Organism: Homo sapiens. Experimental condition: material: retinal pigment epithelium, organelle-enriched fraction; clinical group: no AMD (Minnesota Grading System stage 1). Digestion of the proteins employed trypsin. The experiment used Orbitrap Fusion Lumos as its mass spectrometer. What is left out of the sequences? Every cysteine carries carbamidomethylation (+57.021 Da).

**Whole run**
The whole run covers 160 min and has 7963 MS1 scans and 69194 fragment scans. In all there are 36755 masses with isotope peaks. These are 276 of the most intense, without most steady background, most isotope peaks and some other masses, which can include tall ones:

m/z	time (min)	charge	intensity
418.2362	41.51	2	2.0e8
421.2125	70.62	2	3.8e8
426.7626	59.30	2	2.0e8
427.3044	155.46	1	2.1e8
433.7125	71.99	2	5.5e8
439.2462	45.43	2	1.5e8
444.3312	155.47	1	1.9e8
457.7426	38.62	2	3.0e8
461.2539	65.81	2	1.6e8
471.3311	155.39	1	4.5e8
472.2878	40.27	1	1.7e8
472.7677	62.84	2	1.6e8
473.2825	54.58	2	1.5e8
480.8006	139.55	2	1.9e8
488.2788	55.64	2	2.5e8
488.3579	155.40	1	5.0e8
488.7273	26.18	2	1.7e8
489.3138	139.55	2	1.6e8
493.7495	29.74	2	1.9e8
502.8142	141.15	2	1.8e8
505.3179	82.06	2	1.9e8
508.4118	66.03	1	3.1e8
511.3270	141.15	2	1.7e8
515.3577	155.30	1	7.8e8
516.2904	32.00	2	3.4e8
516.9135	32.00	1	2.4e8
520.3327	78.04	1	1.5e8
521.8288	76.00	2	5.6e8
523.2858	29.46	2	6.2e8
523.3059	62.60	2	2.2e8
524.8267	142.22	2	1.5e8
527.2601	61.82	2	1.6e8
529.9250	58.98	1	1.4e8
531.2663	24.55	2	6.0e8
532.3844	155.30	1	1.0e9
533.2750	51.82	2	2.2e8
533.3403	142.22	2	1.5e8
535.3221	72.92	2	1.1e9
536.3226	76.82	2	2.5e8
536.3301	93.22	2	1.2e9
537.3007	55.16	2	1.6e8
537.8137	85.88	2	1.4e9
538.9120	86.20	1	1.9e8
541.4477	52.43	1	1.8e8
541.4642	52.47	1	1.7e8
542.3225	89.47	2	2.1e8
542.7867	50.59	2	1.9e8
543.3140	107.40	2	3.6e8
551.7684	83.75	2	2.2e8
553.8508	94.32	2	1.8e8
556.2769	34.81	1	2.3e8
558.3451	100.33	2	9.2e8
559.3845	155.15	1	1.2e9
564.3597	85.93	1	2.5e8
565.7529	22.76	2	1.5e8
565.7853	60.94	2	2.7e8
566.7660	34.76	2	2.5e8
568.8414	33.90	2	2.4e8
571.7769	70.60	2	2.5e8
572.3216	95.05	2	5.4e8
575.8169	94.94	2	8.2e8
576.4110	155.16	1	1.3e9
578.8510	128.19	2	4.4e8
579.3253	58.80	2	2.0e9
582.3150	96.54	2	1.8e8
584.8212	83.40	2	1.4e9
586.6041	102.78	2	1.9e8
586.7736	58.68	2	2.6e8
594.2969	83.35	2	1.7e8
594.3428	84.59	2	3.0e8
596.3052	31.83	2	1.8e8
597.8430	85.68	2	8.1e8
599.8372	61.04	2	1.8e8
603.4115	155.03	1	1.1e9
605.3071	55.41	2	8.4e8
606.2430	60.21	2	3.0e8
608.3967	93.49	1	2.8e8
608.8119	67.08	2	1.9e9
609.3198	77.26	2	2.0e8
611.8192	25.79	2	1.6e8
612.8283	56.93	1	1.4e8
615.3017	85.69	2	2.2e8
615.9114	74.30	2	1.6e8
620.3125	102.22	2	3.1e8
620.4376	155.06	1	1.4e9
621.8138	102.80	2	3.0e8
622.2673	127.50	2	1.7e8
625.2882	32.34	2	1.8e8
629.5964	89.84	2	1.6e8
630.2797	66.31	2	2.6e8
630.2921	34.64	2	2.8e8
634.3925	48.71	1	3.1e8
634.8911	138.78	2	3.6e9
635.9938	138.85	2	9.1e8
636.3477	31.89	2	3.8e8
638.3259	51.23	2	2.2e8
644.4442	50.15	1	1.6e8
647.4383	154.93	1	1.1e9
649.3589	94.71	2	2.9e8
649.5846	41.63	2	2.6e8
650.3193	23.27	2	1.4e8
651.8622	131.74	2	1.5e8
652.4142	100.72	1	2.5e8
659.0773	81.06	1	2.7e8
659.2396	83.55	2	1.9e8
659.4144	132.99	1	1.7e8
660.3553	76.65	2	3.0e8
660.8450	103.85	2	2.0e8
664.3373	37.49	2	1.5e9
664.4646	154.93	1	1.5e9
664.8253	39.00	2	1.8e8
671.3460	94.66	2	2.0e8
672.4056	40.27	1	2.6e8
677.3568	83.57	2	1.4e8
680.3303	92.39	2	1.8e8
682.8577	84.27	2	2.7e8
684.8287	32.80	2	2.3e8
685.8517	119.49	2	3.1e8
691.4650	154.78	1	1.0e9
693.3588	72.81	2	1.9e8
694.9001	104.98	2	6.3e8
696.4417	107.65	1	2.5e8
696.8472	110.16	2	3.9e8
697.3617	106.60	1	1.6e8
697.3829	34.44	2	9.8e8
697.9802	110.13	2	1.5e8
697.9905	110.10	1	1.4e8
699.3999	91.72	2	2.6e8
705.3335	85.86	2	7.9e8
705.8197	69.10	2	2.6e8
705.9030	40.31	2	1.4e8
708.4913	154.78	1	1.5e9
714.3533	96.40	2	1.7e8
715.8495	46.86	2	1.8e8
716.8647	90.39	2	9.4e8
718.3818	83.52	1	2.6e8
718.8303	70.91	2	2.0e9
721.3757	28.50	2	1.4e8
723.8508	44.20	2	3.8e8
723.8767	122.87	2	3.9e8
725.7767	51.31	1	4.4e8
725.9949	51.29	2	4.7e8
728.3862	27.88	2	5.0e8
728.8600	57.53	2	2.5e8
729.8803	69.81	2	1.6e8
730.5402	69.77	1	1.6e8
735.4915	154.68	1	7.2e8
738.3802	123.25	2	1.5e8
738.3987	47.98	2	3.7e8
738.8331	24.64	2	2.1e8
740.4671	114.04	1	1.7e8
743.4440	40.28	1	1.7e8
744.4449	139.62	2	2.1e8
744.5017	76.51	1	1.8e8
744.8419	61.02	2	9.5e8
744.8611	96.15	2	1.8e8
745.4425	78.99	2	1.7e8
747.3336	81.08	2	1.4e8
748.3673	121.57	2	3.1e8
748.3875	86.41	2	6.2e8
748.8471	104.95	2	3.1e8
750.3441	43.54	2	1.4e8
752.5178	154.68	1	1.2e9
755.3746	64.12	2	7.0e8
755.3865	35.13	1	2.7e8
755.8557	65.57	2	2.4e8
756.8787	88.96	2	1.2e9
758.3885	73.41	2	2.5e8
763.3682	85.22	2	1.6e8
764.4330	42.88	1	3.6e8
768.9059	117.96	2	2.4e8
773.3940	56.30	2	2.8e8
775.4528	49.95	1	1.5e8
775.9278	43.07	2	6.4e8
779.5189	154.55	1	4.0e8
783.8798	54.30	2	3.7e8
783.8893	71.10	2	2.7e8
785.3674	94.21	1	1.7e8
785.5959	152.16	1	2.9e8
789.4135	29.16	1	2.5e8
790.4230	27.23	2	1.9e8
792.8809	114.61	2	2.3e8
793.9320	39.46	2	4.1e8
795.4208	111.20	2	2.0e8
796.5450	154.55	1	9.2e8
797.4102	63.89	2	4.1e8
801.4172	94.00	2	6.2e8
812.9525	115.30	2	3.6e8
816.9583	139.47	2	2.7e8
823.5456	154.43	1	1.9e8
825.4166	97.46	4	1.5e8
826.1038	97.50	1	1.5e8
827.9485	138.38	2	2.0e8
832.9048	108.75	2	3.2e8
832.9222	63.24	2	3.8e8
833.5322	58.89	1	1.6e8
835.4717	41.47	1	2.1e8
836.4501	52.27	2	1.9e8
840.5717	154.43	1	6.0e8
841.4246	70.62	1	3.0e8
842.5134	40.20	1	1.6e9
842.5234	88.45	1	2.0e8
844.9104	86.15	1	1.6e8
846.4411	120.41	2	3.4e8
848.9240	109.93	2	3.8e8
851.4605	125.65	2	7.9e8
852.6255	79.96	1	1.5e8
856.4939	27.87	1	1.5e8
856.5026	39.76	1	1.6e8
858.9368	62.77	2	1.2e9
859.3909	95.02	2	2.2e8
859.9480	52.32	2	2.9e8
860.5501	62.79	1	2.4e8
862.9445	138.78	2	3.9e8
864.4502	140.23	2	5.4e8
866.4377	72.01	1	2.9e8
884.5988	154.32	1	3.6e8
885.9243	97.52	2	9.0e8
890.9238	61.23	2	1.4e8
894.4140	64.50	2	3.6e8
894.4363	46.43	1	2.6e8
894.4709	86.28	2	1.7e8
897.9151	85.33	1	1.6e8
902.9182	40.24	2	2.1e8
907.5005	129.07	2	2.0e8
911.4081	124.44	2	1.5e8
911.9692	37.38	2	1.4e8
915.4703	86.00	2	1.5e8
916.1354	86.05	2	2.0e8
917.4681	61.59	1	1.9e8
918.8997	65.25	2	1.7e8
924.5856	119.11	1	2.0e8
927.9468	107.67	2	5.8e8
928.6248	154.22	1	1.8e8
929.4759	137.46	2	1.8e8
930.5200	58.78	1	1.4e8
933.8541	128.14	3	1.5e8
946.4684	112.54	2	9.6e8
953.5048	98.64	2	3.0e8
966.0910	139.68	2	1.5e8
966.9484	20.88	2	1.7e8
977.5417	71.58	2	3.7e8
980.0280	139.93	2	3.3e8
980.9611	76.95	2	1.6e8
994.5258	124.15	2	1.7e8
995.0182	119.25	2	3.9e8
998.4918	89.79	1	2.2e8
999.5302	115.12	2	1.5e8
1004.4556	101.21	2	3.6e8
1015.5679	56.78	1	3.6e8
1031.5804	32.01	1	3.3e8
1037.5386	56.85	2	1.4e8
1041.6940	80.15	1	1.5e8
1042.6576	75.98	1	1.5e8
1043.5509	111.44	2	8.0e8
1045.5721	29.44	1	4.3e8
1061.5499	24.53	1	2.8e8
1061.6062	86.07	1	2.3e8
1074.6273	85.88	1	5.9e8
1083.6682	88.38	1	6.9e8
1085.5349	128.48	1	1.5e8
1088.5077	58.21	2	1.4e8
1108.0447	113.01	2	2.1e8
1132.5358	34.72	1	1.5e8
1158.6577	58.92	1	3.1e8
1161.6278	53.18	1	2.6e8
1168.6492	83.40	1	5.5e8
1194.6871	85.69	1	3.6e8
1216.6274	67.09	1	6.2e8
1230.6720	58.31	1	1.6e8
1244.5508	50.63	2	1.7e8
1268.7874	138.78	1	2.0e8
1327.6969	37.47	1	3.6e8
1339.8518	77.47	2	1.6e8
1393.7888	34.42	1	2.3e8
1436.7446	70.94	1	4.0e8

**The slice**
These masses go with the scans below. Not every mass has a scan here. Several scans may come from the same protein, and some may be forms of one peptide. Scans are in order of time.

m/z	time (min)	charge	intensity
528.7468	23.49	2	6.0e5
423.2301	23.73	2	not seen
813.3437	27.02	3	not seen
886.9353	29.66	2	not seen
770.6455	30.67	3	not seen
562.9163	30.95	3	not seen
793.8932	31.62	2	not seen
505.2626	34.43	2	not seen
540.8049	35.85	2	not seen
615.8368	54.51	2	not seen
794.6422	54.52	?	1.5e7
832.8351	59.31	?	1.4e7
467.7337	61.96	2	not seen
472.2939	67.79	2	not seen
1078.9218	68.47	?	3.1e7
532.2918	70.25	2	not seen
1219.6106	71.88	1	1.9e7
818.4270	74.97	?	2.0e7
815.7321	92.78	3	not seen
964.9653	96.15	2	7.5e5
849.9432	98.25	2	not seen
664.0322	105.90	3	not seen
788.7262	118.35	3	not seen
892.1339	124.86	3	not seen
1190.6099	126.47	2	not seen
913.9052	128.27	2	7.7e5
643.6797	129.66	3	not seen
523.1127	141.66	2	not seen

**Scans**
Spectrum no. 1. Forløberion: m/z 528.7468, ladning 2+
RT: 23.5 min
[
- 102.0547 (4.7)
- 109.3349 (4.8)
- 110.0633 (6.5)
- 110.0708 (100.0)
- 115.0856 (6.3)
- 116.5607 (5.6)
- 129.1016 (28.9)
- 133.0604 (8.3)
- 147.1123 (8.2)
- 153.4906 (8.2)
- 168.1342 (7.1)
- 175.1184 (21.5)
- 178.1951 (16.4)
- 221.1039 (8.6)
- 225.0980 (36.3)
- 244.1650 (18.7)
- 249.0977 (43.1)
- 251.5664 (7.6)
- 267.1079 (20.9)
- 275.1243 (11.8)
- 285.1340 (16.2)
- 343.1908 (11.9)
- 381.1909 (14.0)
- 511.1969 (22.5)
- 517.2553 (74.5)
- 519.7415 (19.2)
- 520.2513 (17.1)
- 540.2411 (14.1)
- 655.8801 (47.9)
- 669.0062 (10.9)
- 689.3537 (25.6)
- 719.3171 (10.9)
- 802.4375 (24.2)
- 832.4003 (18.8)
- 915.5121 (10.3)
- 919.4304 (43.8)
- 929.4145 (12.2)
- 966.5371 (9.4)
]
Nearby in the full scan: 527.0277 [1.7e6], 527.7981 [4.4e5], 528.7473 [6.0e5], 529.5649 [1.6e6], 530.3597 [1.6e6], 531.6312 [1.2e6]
Candidate: HSLSDPNMR
Reliability: confident, 99%
Interpreted peaks: y(1) at 175.1184, y(4) at 517.2553, y(6) at 719.3171, y(7) at 832.4003, y(8) at 919.4304, b(2) at 225.0980, b(5) at 540.2411, p-H2O²⁺ at 519.7415, immonium H at 110.0708

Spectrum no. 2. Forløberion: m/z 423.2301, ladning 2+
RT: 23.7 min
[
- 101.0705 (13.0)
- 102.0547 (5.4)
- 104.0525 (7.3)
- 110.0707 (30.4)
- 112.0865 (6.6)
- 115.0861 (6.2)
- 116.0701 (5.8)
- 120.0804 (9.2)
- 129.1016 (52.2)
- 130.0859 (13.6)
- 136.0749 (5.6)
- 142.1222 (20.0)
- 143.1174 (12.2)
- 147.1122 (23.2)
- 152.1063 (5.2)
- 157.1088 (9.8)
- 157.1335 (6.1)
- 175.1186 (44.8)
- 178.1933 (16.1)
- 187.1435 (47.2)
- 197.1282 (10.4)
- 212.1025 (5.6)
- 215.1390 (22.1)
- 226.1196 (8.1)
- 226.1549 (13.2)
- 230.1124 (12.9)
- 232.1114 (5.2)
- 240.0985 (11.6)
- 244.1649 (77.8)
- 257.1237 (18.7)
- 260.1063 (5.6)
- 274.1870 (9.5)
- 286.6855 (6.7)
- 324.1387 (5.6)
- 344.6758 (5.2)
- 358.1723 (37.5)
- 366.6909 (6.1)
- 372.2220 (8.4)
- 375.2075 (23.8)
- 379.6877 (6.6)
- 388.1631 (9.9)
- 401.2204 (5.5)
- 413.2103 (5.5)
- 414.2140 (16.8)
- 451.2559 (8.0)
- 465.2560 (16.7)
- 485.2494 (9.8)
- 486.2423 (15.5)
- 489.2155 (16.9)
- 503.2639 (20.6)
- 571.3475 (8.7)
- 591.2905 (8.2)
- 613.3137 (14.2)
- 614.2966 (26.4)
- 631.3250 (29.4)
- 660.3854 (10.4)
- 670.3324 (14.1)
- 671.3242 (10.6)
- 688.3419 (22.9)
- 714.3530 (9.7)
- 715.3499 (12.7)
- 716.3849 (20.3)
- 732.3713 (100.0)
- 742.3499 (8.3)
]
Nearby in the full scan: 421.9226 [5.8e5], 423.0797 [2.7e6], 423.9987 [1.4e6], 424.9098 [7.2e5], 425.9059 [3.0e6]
Candidate: ITQQMPK
Reliability: confident, 99%
Interpreted peaks: y(1) at 147.1122, y(2) at 244.1649, y(3) at 375.2075, y(4) at 503.2639, y(5) at 631.3250, y(6) at 732.3713, y(6)²⁺ at 366.6909, b(2) at 215.1390, y(1)-H2O at 129.1016, y(1)-NH3 at 130.0859, y(2)-H2O at 226.1549, y(4)-NH3 at 486.2423, y(5)-NH3 at 614.2966, y(6)-H2O at 714.3530, y(6)-NH3 at 715.3499, y(6)-NH3²⁺ at 358.1723, b(2)-H2O at 197.1282, a(2) at 187.1435, int TQ-H2O at 212.1025, int TQ at 230.1124, int QM-CO at 232.1114, int QQ at 257.1237, int QM at 260.1063, int QQM at 388.1631, int TQQM at 489.2155, immonium Q at 101.0705, immonium M at 104.0525

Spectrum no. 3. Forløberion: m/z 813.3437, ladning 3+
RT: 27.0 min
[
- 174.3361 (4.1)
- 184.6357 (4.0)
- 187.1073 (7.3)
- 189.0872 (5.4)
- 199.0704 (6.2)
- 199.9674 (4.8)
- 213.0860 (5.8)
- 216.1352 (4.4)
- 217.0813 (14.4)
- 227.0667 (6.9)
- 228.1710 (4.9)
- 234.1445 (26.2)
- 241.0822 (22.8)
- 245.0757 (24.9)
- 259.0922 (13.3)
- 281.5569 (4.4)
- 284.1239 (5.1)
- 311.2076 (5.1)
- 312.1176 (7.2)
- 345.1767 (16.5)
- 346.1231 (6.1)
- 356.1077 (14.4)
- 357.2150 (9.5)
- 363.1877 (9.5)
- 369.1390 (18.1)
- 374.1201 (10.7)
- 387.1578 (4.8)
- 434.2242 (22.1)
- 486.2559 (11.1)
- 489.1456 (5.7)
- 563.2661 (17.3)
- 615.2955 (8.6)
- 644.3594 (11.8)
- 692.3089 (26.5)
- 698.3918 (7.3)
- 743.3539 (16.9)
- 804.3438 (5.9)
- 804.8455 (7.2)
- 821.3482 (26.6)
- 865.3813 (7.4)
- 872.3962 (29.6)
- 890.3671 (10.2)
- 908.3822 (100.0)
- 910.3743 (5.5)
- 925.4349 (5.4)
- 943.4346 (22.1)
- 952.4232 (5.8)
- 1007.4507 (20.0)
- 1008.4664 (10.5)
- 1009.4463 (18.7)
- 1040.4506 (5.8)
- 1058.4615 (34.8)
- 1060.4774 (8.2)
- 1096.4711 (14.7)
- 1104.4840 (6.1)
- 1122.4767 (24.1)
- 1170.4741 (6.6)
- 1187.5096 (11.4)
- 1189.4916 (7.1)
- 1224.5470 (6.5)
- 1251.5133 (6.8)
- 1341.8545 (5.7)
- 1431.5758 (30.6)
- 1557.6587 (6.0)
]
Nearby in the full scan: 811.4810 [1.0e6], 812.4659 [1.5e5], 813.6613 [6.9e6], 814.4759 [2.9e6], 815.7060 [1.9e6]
Candidate: KVEEEQEADEEDVSEEEAESK
Reliability: confident, 99%
Interpreted peaks: y(2) at 234.1445, y(3) at 363.1877, y(4) at 434.2242, y(5) at 563.2661, y(6) at 692.3089, y(7) at 821.3482, y(8) at 908.3822, y(9) at 1007.4507, y(10) at 1122.4767, y(11) at 1251.5133, b(2) at 228.1710, b(3) at 357.2150, b(4) at 486.2559, b(5) at 615.2955, b(6) at 743.3539, b(7) at 872.3962, b(8) at 943.4346, b(9) at 1058.4615, b(10) at 1187.5096, b(12) at 1431.5758, y(2)-H2O at 216.1352, y(3)-H2O at 345.1767, y(8)-H2O at 890.3671, b(8)-H2O at 925.4349, b(9)-H2O at 1040.4506, b(10)-NH3 at 1170.4741, int VS at 187.1073, int SE-CO at 189.0872, int SE-H2O at 199.0704, int SE at 217.0813, int DE-H2O at 227.0667, int EE-H2O at 241.0822, int DE at 245.0757, int EE at 259.0922, int SEE at 346.1231, int DEE-H2O at 356.1077, int DEE at 374.1201, int DEED at 489.1456

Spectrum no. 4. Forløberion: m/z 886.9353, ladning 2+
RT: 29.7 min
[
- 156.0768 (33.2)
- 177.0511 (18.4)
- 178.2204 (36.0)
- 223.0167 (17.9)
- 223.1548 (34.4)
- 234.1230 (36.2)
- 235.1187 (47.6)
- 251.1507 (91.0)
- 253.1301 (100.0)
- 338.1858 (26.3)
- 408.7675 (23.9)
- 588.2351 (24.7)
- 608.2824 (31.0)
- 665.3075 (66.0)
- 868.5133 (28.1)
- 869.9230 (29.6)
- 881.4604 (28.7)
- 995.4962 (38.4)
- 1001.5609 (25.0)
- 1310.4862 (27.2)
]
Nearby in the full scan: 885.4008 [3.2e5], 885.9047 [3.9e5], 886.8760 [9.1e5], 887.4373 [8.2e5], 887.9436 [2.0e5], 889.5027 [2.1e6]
Candidate: LHSTSQNINLGPSGNPH
Reliability: confident, 99%
Interpreted peaks: y(1) at 156.0768, y(2) at 253.1301, y(6) at 608.2824, y(7) at 665.3075, b(2) at 251.1507, b(3) at 338.1858, b(8) at 881.4604, b(9) at 995.4962, y(2)-H2O at 235.1187, a(2) at 223.1548

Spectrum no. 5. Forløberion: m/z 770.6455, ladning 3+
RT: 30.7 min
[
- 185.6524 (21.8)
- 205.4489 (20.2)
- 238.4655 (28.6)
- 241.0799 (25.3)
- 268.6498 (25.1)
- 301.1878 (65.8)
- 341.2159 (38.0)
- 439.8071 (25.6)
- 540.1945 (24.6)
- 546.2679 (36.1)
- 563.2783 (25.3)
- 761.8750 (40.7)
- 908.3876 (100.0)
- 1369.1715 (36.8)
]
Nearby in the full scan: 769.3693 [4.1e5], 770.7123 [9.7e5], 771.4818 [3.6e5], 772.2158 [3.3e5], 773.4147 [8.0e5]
Candidate: VEEEQEADEEDVSEEEAESK
Reliability: tentative, 60%
Interpreted peaks: y(5) at 563.2783, y(8) at 908.3876

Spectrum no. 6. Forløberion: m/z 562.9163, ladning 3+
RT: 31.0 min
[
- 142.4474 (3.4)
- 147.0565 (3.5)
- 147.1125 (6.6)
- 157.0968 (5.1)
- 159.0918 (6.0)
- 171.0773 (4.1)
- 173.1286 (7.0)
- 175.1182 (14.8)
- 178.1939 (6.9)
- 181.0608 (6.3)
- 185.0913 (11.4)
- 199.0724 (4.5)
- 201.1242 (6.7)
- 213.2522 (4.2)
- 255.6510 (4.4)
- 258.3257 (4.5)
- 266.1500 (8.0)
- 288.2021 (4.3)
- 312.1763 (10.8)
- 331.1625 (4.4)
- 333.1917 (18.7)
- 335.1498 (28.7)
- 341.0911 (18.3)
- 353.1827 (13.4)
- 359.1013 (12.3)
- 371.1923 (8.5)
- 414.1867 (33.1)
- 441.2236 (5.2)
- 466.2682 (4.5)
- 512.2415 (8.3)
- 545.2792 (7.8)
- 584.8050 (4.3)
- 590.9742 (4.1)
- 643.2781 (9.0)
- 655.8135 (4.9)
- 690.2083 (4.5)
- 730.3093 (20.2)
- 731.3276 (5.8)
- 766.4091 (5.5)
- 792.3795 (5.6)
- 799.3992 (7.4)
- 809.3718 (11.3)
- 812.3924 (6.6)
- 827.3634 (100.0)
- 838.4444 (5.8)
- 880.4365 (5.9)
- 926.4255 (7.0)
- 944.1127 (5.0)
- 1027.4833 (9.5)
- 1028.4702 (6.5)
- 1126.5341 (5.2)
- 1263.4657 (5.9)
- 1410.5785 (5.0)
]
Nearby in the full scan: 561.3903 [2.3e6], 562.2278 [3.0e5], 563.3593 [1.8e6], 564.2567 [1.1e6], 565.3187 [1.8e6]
Candidate: ESCPSVSIPSSDEHR
Reliability: confident, 99%
Interpreted peaks: y(1) at 175.1182, y(2) at 312.1763, y(3) at 441.2236, y(5) at 643.2781, y(6) at 730.3093, y(7) at 827.3634, y(7)²⁺ at 414.1867, y(9) at 1027.4833, y(10) at 1126.5341, y(12)²⁺ at 655.8135, b(2)-H2O at 199.0724, b(3)-H2O at 359.1013, int PS-CO at 157.0968, int SI-CO at 173.1286, int PS at 185.0913, int SI at 201.1242, int PSVS at 371.1923

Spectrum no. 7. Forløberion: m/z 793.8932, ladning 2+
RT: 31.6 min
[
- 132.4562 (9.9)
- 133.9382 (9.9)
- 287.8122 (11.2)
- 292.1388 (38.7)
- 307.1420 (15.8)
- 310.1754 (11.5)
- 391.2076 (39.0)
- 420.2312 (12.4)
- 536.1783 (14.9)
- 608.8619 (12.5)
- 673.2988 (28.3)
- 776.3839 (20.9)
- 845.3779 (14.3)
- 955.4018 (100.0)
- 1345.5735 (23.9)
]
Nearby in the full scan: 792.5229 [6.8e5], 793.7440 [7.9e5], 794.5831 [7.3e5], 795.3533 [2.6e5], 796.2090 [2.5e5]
Candidate: LKPGHVPYCDLCK
Reliability: fairly confident, 90%
Interpreted peaks: y(2) at 307.1420, y(3) at 420.2312, y(7) at 955.4018, y(11)²⁺ at 673.2988, int PGH at 292.1388, int PGHV at 391.2076, int PYCD at 536.1783

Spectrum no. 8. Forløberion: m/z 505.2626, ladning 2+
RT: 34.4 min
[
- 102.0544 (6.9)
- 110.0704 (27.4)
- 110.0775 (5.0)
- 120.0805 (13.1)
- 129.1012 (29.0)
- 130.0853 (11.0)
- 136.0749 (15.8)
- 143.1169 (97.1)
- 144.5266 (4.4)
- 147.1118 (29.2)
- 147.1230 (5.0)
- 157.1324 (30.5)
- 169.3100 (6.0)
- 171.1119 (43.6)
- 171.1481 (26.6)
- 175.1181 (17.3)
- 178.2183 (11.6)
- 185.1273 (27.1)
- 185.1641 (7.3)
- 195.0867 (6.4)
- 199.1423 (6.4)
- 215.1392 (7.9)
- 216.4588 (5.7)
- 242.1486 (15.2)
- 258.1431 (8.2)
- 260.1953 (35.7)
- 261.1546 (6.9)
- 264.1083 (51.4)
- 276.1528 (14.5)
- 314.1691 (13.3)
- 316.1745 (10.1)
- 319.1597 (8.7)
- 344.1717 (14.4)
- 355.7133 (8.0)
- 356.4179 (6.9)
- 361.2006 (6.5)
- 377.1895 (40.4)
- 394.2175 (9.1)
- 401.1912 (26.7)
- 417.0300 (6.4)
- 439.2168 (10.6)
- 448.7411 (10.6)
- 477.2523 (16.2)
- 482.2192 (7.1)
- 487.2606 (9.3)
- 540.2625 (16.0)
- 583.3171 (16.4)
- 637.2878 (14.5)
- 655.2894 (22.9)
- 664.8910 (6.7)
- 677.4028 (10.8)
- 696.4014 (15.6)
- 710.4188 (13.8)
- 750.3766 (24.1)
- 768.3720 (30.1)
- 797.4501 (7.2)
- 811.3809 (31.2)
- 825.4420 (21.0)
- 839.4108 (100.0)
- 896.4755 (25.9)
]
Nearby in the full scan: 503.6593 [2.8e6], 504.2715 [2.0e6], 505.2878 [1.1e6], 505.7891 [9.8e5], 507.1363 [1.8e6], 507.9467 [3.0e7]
Candidate: AVALDTYEK
Reliability: confident, 99%
Interpreted peaks: y(1) at 147.1118, y(2) at 276.1528, y(3) at 439.2168, y(4) at 540.2625, y(5) at 655.2894, y(6) at 768.3720, y(7) at 839.4108, b(2) at 171.1119, b(3) at 242.1486, y(1)-H2O at 129.1012, y(1)-NH3 at 130.0853, y(2)-H2O at 258.1431, a(2) at 143.1169, immonium E at 102.0544, immonium Y at 136.0749
Likely co-fragmented peptide: LAELHADLK (2+), giving b(2) at 185.1273, y(2) at 260.1953, b(3) at 314.1691, y(5) at 583.3171, y(6) at 696.4014, b(7) at 750.3766, y(7) at 825.4420, y(8) at 896.4755

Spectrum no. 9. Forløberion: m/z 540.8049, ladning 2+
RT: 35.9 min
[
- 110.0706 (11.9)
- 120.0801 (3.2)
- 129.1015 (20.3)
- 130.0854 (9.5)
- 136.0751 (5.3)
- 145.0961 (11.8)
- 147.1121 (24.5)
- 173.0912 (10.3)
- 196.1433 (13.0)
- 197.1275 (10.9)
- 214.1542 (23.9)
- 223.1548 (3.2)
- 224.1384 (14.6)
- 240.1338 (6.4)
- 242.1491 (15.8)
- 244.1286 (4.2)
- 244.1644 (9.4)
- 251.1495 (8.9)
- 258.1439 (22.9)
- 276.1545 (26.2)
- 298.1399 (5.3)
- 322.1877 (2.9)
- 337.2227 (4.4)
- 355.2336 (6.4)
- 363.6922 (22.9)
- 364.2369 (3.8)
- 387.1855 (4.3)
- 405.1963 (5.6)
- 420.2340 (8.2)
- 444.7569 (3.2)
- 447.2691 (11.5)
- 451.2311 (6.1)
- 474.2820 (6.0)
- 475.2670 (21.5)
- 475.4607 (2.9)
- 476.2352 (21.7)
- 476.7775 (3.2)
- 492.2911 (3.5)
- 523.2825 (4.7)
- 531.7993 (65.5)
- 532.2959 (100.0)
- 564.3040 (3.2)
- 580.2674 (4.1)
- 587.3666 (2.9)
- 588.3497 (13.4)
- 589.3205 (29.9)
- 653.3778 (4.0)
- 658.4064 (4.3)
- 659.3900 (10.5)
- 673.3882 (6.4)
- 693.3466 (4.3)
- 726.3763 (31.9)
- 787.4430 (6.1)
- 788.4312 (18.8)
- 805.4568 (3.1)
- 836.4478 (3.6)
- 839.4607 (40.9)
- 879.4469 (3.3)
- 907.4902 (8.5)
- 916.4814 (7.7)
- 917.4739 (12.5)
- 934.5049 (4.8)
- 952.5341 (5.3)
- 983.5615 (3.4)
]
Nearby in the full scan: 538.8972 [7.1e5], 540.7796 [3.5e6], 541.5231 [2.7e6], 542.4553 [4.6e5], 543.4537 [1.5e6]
Candidate: QLLHLAEEK
Reliability: confident, 99%
Interpreted peaks: y(1) at 147.1121, y(2) at 276.1545, y(3) at 405.1963, y(4) at 476.2352, y(5) at 589.3205, y(6) at 726.3763, y(6)²⁺ at 363.6922, y(7) at 839.4607, y(7)²⁺ at 420.2340, y(8) at 952.5341, y(8)²⁺ at 476.7775, b(2) at 242.1491, b(3) at 355.2336, b(4) at 492.2911, b(7) at 805.4568, b(8) at 934.5049, y(1)-H2O at 129.1015, y(1)-NH3 at 130.0854, y(2)-H2O at 258.1439, y(3)-H2O at 387.1855, b(2)-H2O at 224.1384, b(3)-H2O at 337.2227, b(4)-H2O at 474.2820, b(4)-NH3 at 475.2670, b(5)-H2O at 587.3666, b(5)-NH3 at 588.3497, b(6)-H2O at 658.4064, b(6)-NH3 at 659.3900, b(7)-H2O at 787.4430, b(7)-NH3 at 788.4312, b(8)-H2O at 916.4814, b(8)-NH3 at 917.4739, a(2) at 214.1542, p-H2O²⁺ at 531.7993, p-NH3²⁺ at 532.2959, int LH-CO at 223.1548, int LH at 251.1495, int HLA at 322.1877, int HLAE at 451.2311, immonium H at 110.0706
Likely co-fragmented peptide: TAAYVNAIEK (2+), giving b(2) at 173.0912, b(3) at 244.1286, y(6) at 673.3882, y(7) at 836.4478, y(8) at 907.4902

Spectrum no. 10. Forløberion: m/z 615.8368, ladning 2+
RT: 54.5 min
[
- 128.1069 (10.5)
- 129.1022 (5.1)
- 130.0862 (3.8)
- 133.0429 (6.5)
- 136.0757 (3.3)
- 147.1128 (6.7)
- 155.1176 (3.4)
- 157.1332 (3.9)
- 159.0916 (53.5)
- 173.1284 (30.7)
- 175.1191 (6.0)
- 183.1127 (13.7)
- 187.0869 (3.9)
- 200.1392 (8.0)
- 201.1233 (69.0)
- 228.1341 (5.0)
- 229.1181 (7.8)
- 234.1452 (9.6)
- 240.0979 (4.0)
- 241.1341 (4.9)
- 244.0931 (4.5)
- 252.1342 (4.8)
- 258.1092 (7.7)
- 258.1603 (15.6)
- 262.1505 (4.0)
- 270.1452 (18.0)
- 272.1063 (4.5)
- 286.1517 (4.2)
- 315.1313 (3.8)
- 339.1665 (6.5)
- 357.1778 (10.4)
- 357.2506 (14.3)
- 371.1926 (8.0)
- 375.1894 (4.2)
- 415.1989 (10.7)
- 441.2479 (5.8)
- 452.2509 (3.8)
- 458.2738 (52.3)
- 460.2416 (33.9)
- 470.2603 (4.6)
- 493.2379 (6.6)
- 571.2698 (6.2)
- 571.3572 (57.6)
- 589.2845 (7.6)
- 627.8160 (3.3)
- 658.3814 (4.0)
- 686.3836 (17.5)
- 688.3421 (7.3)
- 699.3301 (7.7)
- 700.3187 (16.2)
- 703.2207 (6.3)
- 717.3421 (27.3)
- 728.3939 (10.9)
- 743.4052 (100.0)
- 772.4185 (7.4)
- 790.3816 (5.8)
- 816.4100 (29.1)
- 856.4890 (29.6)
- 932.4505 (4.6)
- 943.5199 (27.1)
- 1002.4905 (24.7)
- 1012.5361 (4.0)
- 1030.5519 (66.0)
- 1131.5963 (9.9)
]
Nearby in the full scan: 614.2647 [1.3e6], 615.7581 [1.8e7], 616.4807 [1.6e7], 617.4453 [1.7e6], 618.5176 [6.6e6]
Candidate: VTSSLGDIPVSR
Reliability: confident, 99%
Interpreted peaks: y(1) at 175.1191, y(2) at 262.1505, y(4) at 458.2738, y(5) at 571.3572, y(6) at 686.3836, y(7) at 743.4052, y(8) at 856.4890, y(9) at 943.5199, y(10) at 1030.5519, y(11) at 1131.5963, b(2) at 201.1233, b(4) at 375.1894, y(4)-NH3 at 441.2479, y(10)-H2O at 1012.5361, b(2)-H2O at 183.1127, b(3)-H2O at 270.1452, b(4)-H2O at 357.1778, b(5)-H2O at 470.2603, a(2) at 173.1284
Likely co-fragmented peptide: DIWVQEPESK (2+), giving y(1) at 147.1128, b(2) at 229.1181, y(2) at 234.1452, b(3) at 415.1989, y(4) at 460.2416, y(5) at 589.2845, y(6) at 717.3421, y(7) at 816.4100, y(8) at 1002.4905

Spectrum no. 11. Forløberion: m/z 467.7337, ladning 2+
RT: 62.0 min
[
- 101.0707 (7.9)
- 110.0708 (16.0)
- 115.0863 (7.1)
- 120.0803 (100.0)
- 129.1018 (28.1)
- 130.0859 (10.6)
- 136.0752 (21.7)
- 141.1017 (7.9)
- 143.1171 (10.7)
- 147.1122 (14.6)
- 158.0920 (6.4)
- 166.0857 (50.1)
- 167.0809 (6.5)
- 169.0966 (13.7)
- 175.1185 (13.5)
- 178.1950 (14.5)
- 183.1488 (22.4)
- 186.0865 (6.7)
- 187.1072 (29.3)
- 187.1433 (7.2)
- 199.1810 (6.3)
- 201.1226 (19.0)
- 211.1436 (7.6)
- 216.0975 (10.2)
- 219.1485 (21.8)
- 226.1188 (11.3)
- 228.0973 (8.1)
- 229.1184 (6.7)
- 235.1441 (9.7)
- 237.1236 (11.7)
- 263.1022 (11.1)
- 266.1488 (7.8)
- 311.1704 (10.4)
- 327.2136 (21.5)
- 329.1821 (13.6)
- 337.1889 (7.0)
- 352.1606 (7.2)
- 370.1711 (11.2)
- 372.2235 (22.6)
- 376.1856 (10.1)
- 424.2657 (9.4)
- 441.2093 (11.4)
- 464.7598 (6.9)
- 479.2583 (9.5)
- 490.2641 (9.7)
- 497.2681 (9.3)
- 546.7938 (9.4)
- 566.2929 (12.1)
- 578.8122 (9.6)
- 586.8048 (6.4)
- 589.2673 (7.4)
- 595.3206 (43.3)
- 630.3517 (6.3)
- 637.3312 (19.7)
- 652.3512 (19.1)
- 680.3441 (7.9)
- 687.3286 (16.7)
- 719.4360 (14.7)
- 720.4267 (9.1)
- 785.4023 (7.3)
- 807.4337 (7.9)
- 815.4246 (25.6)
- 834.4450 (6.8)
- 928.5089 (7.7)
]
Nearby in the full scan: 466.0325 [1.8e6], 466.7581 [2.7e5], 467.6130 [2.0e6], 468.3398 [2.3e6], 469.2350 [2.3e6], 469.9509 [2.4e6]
Candidate: QSLPASNAF
Reliability: confident, 99%
Interpreted peaks: y(1) at 166.0857, y(2) at 237.1236, b(2) at 216.0975, b(3) at 329.1821, b(5) at 497.2681, y(6)-NH3 at 589.2673, b(3)-H2O at 311.1704, b(5)-H2O at 479.2583, b(6)-H2O at 566.2929, b(7)-H2O at 680.3441, a(1) at 101.0707, int PASN at 370.1711, int PASNA at 441.2093, immonium F at 120.0803

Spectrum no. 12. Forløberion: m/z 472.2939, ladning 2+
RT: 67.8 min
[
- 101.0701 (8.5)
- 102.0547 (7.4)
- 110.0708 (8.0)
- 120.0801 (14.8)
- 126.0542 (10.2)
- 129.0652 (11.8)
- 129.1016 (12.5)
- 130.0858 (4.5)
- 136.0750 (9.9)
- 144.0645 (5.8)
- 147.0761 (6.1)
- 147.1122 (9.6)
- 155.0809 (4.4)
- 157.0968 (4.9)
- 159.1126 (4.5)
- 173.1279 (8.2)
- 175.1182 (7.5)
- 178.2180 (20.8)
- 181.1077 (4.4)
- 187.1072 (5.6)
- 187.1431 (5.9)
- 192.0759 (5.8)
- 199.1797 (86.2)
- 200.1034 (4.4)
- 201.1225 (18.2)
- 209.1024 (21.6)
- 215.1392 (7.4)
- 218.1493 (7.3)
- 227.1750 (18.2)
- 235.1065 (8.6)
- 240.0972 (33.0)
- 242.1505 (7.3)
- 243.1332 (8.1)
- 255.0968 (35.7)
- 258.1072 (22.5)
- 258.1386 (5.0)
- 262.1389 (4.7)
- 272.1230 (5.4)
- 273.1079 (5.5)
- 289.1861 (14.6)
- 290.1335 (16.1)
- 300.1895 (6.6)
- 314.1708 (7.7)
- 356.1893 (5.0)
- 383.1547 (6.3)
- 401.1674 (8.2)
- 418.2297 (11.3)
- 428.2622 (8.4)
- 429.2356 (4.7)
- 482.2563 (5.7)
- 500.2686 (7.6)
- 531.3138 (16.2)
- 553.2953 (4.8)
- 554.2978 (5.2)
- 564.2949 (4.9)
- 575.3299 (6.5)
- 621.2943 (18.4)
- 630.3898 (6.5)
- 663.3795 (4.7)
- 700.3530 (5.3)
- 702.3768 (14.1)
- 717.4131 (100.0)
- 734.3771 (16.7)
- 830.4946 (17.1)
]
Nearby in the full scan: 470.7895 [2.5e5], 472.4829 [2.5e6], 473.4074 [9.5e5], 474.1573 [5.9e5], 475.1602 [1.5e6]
Candidate: LLSVLEAAK
Reliability: confident, 99%
Interpreted peaks: y(1) at 147.1122, y(2) at 218.1493, y(3) at 289.1861, y(4) at 418.2297, y(5) at 531.3138, y(6) at 630.3898, y(7) at 717.4131, y(8) at 830.4946, b(2) at 227.1750, y(1)-H2O at 129.1016, y(1)-NH3 at 130.0858, y(2)-NH3 at 201.1225, a(2) at 199.1797, int EAA at 272.1230, int LSV at 300.1895, int LEA at 314.1708, int SVLE at 429.2356, immonium E at 102.0547

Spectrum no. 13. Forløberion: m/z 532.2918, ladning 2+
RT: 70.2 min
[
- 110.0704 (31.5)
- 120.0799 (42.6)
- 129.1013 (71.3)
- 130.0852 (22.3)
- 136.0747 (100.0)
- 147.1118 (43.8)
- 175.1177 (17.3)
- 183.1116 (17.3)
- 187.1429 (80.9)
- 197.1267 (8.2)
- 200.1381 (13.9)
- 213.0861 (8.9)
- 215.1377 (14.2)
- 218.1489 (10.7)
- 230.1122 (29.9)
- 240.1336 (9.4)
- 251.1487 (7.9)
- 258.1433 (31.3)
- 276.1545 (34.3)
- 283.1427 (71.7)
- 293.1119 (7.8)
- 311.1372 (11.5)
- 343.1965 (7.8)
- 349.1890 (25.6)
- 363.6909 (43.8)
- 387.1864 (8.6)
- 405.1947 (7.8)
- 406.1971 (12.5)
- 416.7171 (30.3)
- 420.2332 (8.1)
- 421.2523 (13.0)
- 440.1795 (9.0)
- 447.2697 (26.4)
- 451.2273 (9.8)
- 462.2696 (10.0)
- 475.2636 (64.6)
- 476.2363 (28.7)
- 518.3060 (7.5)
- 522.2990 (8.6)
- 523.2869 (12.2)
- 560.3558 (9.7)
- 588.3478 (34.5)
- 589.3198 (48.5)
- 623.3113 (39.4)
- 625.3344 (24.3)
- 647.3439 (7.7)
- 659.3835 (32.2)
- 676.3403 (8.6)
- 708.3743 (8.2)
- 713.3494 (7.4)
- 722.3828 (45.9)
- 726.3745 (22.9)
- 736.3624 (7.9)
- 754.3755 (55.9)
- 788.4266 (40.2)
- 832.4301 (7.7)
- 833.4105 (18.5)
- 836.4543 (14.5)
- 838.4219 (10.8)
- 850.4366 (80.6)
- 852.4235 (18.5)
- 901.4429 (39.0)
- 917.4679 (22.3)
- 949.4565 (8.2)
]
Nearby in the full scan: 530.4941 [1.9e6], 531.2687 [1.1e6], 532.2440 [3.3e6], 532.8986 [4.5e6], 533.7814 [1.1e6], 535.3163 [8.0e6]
Against scan 9, the neutral mass is about 17.03 Da lighter. The peaks in common include scan 9's y(1), y(2), y(3), y(4), y(5), y(6), y(6)²⁺ and y(7)²⁺. Moved by the same mass: that scan's b(4) to 475.2636, b(7) to 788.4266, b(8) to 917.4679.
Candidate: [Gln->pyro-Glu]-QLLHLAEEK
Reliability: confident, 99%
Interpreted peaks: y(1) at 147.1118, y(2) at 276.1545, y(3) at 405.1947, y(4) at 476.2363, y(5) at 589.3198, y(6) at 726.3745, y(6)²⁺ at 363.6909, y(7)²⁺ at 420.2332, b(4) at 475.2636, b(5) at 588.3478, b(6) at 659.3835, b(7) at 788.4266, b(8) at 917.4679, y(1)-H2O at 129.1013, y(1)-NH3 at 130.0852, y(2)-H2O at 258.1433, y(3)-H2O at 387.1864, a(2) at 197.1267, a(4) at 447.2697, a(5) at 560.3558, p-H2O²⁺ at 523.2869, int HLAE at 451.2273, immonium H at 110.0704
Likely co-fragmented peptide: TIQVSDFVR (2+), giving y(1) at 175.1177, b(2) at 215.1377, b(3) at 343.1965, y(3) at 421.2523, y(5) at 623.3113, y(6) at 722.3828, y(7) at 850.4366

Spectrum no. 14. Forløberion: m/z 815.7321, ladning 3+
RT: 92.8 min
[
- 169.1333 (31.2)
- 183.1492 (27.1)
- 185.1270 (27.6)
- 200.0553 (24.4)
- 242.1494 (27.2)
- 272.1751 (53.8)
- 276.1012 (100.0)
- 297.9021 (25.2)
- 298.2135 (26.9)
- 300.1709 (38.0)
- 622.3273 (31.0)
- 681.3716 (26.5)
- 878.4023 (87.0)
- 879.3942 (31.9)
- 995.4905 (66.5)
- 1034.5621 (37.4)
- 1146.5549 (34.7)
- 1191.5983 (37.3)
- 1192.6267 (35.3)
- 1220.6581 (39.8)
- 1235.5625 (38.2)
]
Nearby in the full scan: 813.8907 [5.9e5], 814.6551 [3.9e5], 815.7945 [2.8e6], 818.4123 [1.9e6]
Candidate: no reliable match

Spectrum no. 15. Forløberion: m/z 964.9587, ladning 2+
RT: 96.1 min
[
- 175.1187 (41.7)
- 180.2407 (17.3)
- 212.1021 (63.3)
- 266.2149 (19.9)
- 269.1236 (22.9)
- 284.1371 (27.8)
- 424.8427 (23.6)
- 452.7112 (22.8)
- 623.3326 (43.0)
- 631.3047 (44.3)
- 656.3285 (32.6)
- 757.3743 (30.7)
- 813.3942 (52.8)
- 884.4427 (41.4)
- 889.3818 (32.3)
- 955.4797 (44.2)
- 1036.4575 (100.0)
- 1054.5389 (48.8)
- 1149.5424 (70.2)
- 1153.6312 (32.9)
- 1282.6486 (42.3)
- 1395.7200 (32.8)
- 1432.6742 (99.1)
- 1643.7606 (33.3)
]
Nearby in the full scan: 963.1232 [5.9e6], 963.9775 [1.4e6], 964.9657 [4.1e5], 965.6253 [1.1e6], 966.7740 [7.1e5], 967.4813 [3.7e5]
Candidate: RGAPN[Deamidated]PWLFEEPEETR
Reliability: fairly confident, 85%
Interpreted peaks: y(1) at 175.1187, y(5) at 631.3047, y(7) at 889.3818, y(8) at 1036.4575, y(9) at 1149.5424, y(11) at 1432.6742

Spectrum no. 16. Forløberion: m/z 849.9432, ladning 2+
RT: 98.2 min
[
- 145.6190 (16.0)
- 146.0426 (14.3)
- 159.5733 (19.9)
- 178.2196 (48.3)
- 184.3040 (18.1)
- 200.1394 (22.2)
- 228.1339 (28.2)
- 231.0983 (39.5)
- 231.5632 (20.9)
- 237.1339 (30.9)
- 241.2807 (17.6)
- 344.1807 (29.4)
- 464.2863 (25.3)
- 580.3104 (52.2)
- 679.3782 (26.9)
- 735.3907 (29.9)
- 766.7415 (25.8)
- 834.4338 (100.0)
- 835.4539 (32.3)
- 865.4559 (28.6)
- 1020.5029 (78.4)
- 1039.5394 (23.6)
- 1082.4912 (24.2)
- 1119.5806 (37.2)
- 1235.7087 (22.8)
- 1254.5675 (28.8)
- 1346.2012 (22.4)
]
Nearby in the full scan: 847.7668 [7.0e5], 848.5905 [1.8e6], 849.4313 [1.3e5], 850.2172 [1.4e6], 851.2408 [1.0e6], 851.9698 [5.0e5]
Candidate: TEIVHVWPGTDGFLK
Reliability: fairly confident, 90%
Interpreted peaks: y(4) at 464.2863, y(8) at 834.4338, y(9) at 1020.5029, y(10) at 1119.5806, b(2) at 231.0983, b(3) at 344.1807, b(5) at 580.3104, b(6) at 679.3782, b(7) at 865.4559, int VH at 237.1339

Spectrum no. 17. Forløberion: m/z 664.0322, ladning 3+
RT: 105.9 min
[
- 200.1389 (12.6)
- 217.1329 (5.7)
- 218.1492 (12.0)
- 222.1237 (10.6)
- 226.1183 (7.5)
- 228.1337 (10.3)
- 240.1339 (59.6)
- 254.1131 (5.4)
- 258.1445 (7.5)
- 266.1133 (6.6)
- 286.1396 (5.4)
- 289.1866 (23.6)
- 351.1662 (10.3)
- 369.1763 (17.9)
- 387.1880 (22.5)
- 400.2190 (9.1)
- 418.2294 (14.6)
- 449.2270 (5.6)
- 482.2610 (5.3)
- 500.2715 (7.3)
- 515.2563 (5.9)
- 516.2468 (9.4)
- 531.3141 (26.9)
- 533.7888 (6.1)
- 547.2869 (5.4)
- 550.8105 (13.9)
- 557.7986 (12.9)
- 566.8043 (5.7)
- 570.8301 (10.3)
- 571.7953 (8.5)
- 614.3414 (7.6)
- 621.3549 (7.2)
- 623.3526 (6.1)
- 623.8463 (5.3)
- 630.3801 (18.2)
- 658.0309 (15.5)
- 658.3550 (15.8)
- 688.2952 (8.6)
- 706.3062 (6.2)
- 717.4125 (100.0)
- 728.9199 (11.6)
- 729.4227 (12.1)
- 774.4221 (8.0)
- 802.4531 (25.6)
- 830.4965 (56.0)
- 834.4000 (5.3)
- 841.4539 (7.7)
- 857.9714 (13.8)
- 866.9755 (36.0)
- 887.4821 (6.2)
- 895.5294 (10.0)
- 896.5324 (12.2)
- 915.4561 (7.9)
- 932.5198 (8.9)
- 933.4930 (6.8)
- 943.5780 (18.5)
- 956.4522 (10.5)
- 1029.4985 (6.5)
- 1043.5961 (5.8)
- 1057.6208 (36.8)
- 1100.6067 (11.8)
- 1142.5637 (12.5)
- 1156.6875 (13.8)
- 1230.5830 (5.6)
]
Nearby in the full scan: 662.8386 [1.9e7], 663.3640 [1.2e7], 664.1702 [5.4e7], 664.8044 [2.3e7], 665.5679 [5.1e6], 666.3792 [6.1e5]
Relative to scan 12, the neutral mass is about 1046.50 Da heavier. The peaks in common include that scan's y(2), y(3), y(4), y(5), y(6), y(7) and y(8).
Candidate: EKEFGDKVNLLSVLEAAK
Reliability: confident, 99%
Interpreted peaks: y(2) at 218.1492, y(3) at 289.1866, y(4) at 418.2294, y(5) at 531.3141, y(6) at 630.3801, y(7) at 717.4125, y(8) at 830.4965, y(9) at 943.5780, y(10) at 1057.6208, y(11) at 1156.6875, y(14)²⁺ at 728.9199, y(15)²⁺ at 802.4531, y(16)²⁺ at 866.9755, b(2) at 258.1445, b(3) at 387.1880, b(6) at 706.3062, b(7) at 834.4000, y(2)-H2O at 200.1389, y(4)-H2O at 400.2190, y(16)-H2O²⁺ at 857.9714, b(2)-H2O at 240.1339, b(3)-H2O at 369.1763, b(4)-H2O at 516.2468, b(6)-H2O at 688.2952, b(8)-H2O at 915.4561, b(9)-H2O at 1029.4985, b(9)-H2O²⁺ at 515.2563, b(10)-H2O²⁺ at 571.7953, p-H2O³⁺ at 658.0309, p-NH3³⁺ at 658.3550, int NL at 228.1337, y(14)²⁺ iso1 at 729.4227

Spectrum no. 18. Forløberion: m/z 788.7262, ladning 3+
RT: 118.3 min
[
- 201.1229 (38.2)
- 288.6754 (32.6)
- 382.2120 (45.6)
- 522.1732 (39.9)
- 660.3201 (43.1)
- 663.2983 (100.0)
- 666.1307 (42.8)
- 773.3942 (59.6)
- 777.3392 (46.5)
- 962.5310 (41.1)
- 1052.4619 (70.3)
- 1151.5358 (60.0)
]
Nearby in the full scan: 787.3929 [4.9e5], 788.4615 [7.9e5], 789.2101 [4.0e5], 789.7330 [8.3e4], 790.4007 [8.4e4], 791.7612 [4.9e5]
Candidate: VTSSLGDIPVSRVFQ[Deamidated]NPAGCMK
Reliability: tentative, 45%
Next best: VTSSLGDIPVSRVFQN[Deamidated]PAGCMK (doubtful, 10%)
Interpreted peaks under the best match: y(6) at 663.2983, y(7) at 777.3392, b(2) at 201.1229, b(7) at 660.3201, b(8) at 773.3942

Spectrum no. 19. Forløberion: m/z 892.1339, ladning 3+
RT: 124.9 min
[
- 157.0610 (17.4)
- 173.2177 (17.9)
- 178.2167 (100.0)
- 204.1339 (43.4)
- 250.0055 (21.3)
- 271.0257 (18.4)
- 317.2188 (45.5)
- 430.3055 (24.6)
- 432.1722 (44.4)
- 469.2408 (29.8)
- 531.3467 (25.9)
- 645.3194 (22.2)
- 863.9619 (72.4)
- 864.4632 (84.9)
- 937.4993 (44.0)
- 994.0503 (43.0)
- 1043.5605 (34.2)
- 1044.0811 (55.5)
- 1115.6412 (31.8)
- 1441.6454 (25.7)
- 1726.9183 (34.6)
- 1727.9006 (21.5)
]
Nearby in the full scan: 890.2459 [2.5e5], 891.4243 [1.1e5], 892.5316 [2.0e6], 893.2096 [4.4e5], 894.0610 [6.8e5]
Candidate: DSTGARVIFPAAEDKDQDLITIIGK at M+1
Reliability: leaning, 70%
Next best: DSTGARVIFPAAEDKDQ[Deamidated]DLITIIGK (doubtful, 15%)
Interpreted peaks under the best match: y(2) at 204.1339, y(3) at 317.2188, y(4) at 430.3055, y(5) at 531.3467, y(10) at 1115.6412, y(16) at 1726.9183, y(16)²⁺ at 863.9619, y(17)²⁺ at 937.4993, y(18)²⁺ at 994.0503, y(19)²⁺ at 1043.5605, b(5) at 432.1722, y(16)²⁺ iso1 at 864.4632

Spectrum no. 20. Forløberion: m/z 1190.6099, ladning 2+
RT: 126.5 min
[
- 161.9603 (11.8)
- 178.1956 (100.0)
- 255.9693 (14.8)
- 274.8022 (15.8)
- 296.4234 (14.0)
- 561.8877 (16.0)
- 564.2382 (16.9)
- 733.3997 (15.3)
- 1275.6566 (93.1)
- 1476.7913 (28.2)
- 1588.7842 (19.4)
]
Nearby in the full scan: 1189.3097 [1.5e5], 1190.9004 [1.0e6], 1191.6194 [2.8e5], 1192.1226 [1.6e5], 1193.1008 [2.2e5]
Candidate: NLPFLIEDYEEQPGLQPHIK
Reliability: tentative, 60%
Interpreted peaks: y(11) at 1275.6566, b(13) at 1588.7842

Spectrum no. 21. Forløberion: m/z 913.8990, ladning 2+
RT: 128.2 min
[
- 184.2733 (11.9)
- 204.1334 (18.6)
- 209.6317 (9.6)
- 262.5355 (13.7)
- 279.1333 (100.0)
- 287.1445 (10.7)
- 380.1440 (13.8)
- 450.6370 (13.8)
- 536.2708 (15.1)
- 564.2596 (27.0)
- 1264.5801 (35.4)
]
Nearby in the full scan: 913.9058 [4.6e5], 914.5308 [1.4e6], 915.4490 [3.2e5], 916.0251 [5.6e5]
Candidate: TYDMIQYYQNDIPY
Reliability: tentative, 60%
Interpreted peaks: y(2) at 279.1333, b(3) at 380.1440

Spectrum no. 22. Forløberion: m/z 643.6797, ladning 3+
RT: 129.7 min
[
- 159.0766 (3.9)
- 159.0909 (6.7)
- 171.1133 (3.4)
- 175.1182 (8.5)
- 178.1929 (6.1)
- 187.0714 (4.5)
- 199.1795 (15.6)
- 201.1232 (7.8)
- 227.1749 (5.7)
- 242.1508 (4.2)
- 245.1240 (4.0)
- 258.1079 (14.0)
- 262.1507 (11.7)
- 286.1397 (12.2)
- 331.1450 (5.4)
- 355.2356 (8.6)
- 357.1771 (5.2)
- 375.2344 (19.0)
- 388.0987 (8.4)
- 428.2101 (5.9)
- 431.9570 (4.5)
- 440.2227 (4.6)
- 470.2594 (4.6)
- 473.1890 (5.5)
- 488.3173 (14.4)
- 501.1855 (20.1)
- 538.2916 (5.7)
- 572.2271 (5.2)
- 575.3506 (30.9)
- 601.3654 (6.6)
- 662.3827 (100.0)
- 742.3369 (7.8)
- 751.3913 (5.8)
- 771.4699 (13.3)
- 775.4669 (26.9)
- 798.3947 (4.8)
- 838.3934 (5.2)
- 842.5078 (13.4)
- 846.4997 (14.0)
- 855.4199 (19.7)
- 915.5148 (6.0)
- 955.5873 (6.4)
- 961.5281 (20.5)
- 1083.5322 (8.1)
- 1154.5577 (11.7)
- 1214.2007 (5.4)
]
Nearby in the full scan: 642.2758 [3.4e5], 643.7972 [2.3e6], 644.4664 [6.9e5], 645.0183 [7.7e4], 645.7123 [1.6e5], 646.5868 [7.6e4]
Candidate: IIQEQDAGLDALSSIISR
Reliability: confident, 99%
Interpreted peaks: y(1) at 175.1182, y(2) at 262.1507, y(3) at 375.2344, y(4) at 488.3173, y(5) at 575.3506, y(6) at 662.3827, y(7) at 775.4669, y(8) at 846.4997, y(9) at 961.5281, b(2) at 227.1749, b(3) at 355.2356, b(7) at 798.3947, b(8) at 855.4199, b(10) at 1083.5322, b(11) at 1154.5577, y(2)-NH3 at 245.1240, b(8)-NH3 at 838.3934, a(2) at 199.1795, int DA-CO at 159.0766, int GL at 171.1133, int DA at 187.0714, int LS at 201.1232, int IQ at 242.1508, int QE at 258.1079, int GLD at 286.1397, int DAGL at 357.1771

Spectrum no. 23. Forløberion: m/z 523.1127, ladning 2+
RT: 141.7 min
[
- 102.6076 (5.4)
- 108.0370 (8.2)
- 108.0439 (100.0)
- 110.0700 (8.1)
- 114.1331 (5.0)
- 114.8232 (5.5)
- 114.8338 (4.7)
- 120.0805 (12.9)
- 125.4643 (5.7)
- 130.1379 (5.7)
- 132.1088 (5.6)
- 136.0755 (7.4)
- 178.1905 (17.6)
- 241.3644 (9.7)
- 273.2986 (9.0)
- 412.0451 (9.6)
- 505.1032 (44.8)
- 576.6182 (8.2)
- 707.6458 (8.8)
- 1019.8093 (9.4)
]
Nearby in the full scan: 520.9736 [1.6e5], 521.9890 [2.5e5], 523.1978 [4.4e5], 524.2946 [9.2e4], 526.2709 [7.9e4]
Candidate: unassigned

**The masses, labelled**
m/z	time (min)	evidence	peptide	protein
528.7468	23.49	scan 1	HSLSDPNMR	NRBP2
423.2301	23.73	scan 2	ITQQMPK	HDLBP
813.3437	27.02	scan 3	KVEEEQEADEEDVSEEEAESK	TMX1
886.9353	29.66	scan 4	LHSTSQNINLGPSGNPH	SGK3
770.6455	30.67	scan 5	VEEEQEADEEDVSEEEAESK (uncertain)	TMX1, if the peptide is right
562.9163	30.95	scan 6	ESCPSVSIPSSDEHR	SGK3
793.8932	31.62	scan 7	LKPGHVPYCDLCK	ZFYVE1
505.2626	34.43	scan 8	AVALDTYEK	COG4
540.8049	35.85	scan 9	QLLHLAEEK	HDLBP
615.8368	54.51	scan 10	VTSSLGDIPVSR	GGA2
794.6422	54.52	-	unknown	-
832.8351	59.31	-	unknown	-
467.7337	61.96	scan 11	QSLPASNAF	RDH5
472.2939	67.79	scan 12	LLSVLEAAK	PRXL2A
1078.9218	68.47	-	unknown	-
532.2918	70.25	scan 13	[Gln->pyro-Glu]-QLLHLAEEK	HDLBP
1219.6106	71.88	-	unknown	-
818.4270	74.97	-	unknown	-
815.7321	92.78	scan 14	unknown	-
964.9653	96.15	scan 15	RGAPN[Deamidated]PWLFEEPEETR	STX8
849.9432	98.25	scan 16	TEIVHVWPGTDGFLK	ZFYVE1
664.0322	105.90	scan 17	EKEFGDKVNLLSVLEAAK	PRXL2A
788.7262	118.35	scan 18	VTSSLGDIPVSRVFQ[Deamidated]NPAGCMK (only a guess)	GGA2, if the peptide is right
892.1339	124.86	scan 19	DSTGARVIFPAAEDKDQDLITIIGK at M+1 (uncertain)	HDLBP
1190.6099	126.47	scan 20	NLPFLIEDYEEQPGLQPHIK (uncertain)	TTC13, if the peptide is right
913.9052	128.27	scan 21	TYDMIQYYQNDIPY (uncertain)	PI4KA, if the peptide is right
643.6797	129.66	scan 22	IIQEQDAGLDALSSIISR	STX8
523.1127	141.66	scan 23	unknown	-

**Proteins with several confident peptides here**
- Scans 2, 9, 13 and 19: 3 peptides of Vigilin (HDLBP, Q00341). These scans cover residues 390-396, 715-723 and 755-779 of its 1268 residues.
- Scans 4 and 6: 2 peptides of Serine/threonine-protein kinase Sgk3 (SGK3, Q96BR1). These scans cover residues 11-25 and 140-156 of its 496 residues.
- Scans 7 and 16: 2 peptides of Zinc finger FYVE domain-containing protein 1 (ZFYVE1, Q9HBF4). These scans cover residues 63-75 and 537-551 of its 777 residues.
- Scans 12 and 17: 2 peptides of Peroxiredoxin-like 2A (PRXL2A, Q9BRX8). These scans cover residues 200-217 of its 229 residues.
- Scans 15 and 22: 2 peptides of Syntaxin-8 (STX8, Q9UNK0). These scans cover residues 118-133 and 147-164 of its 236 residues.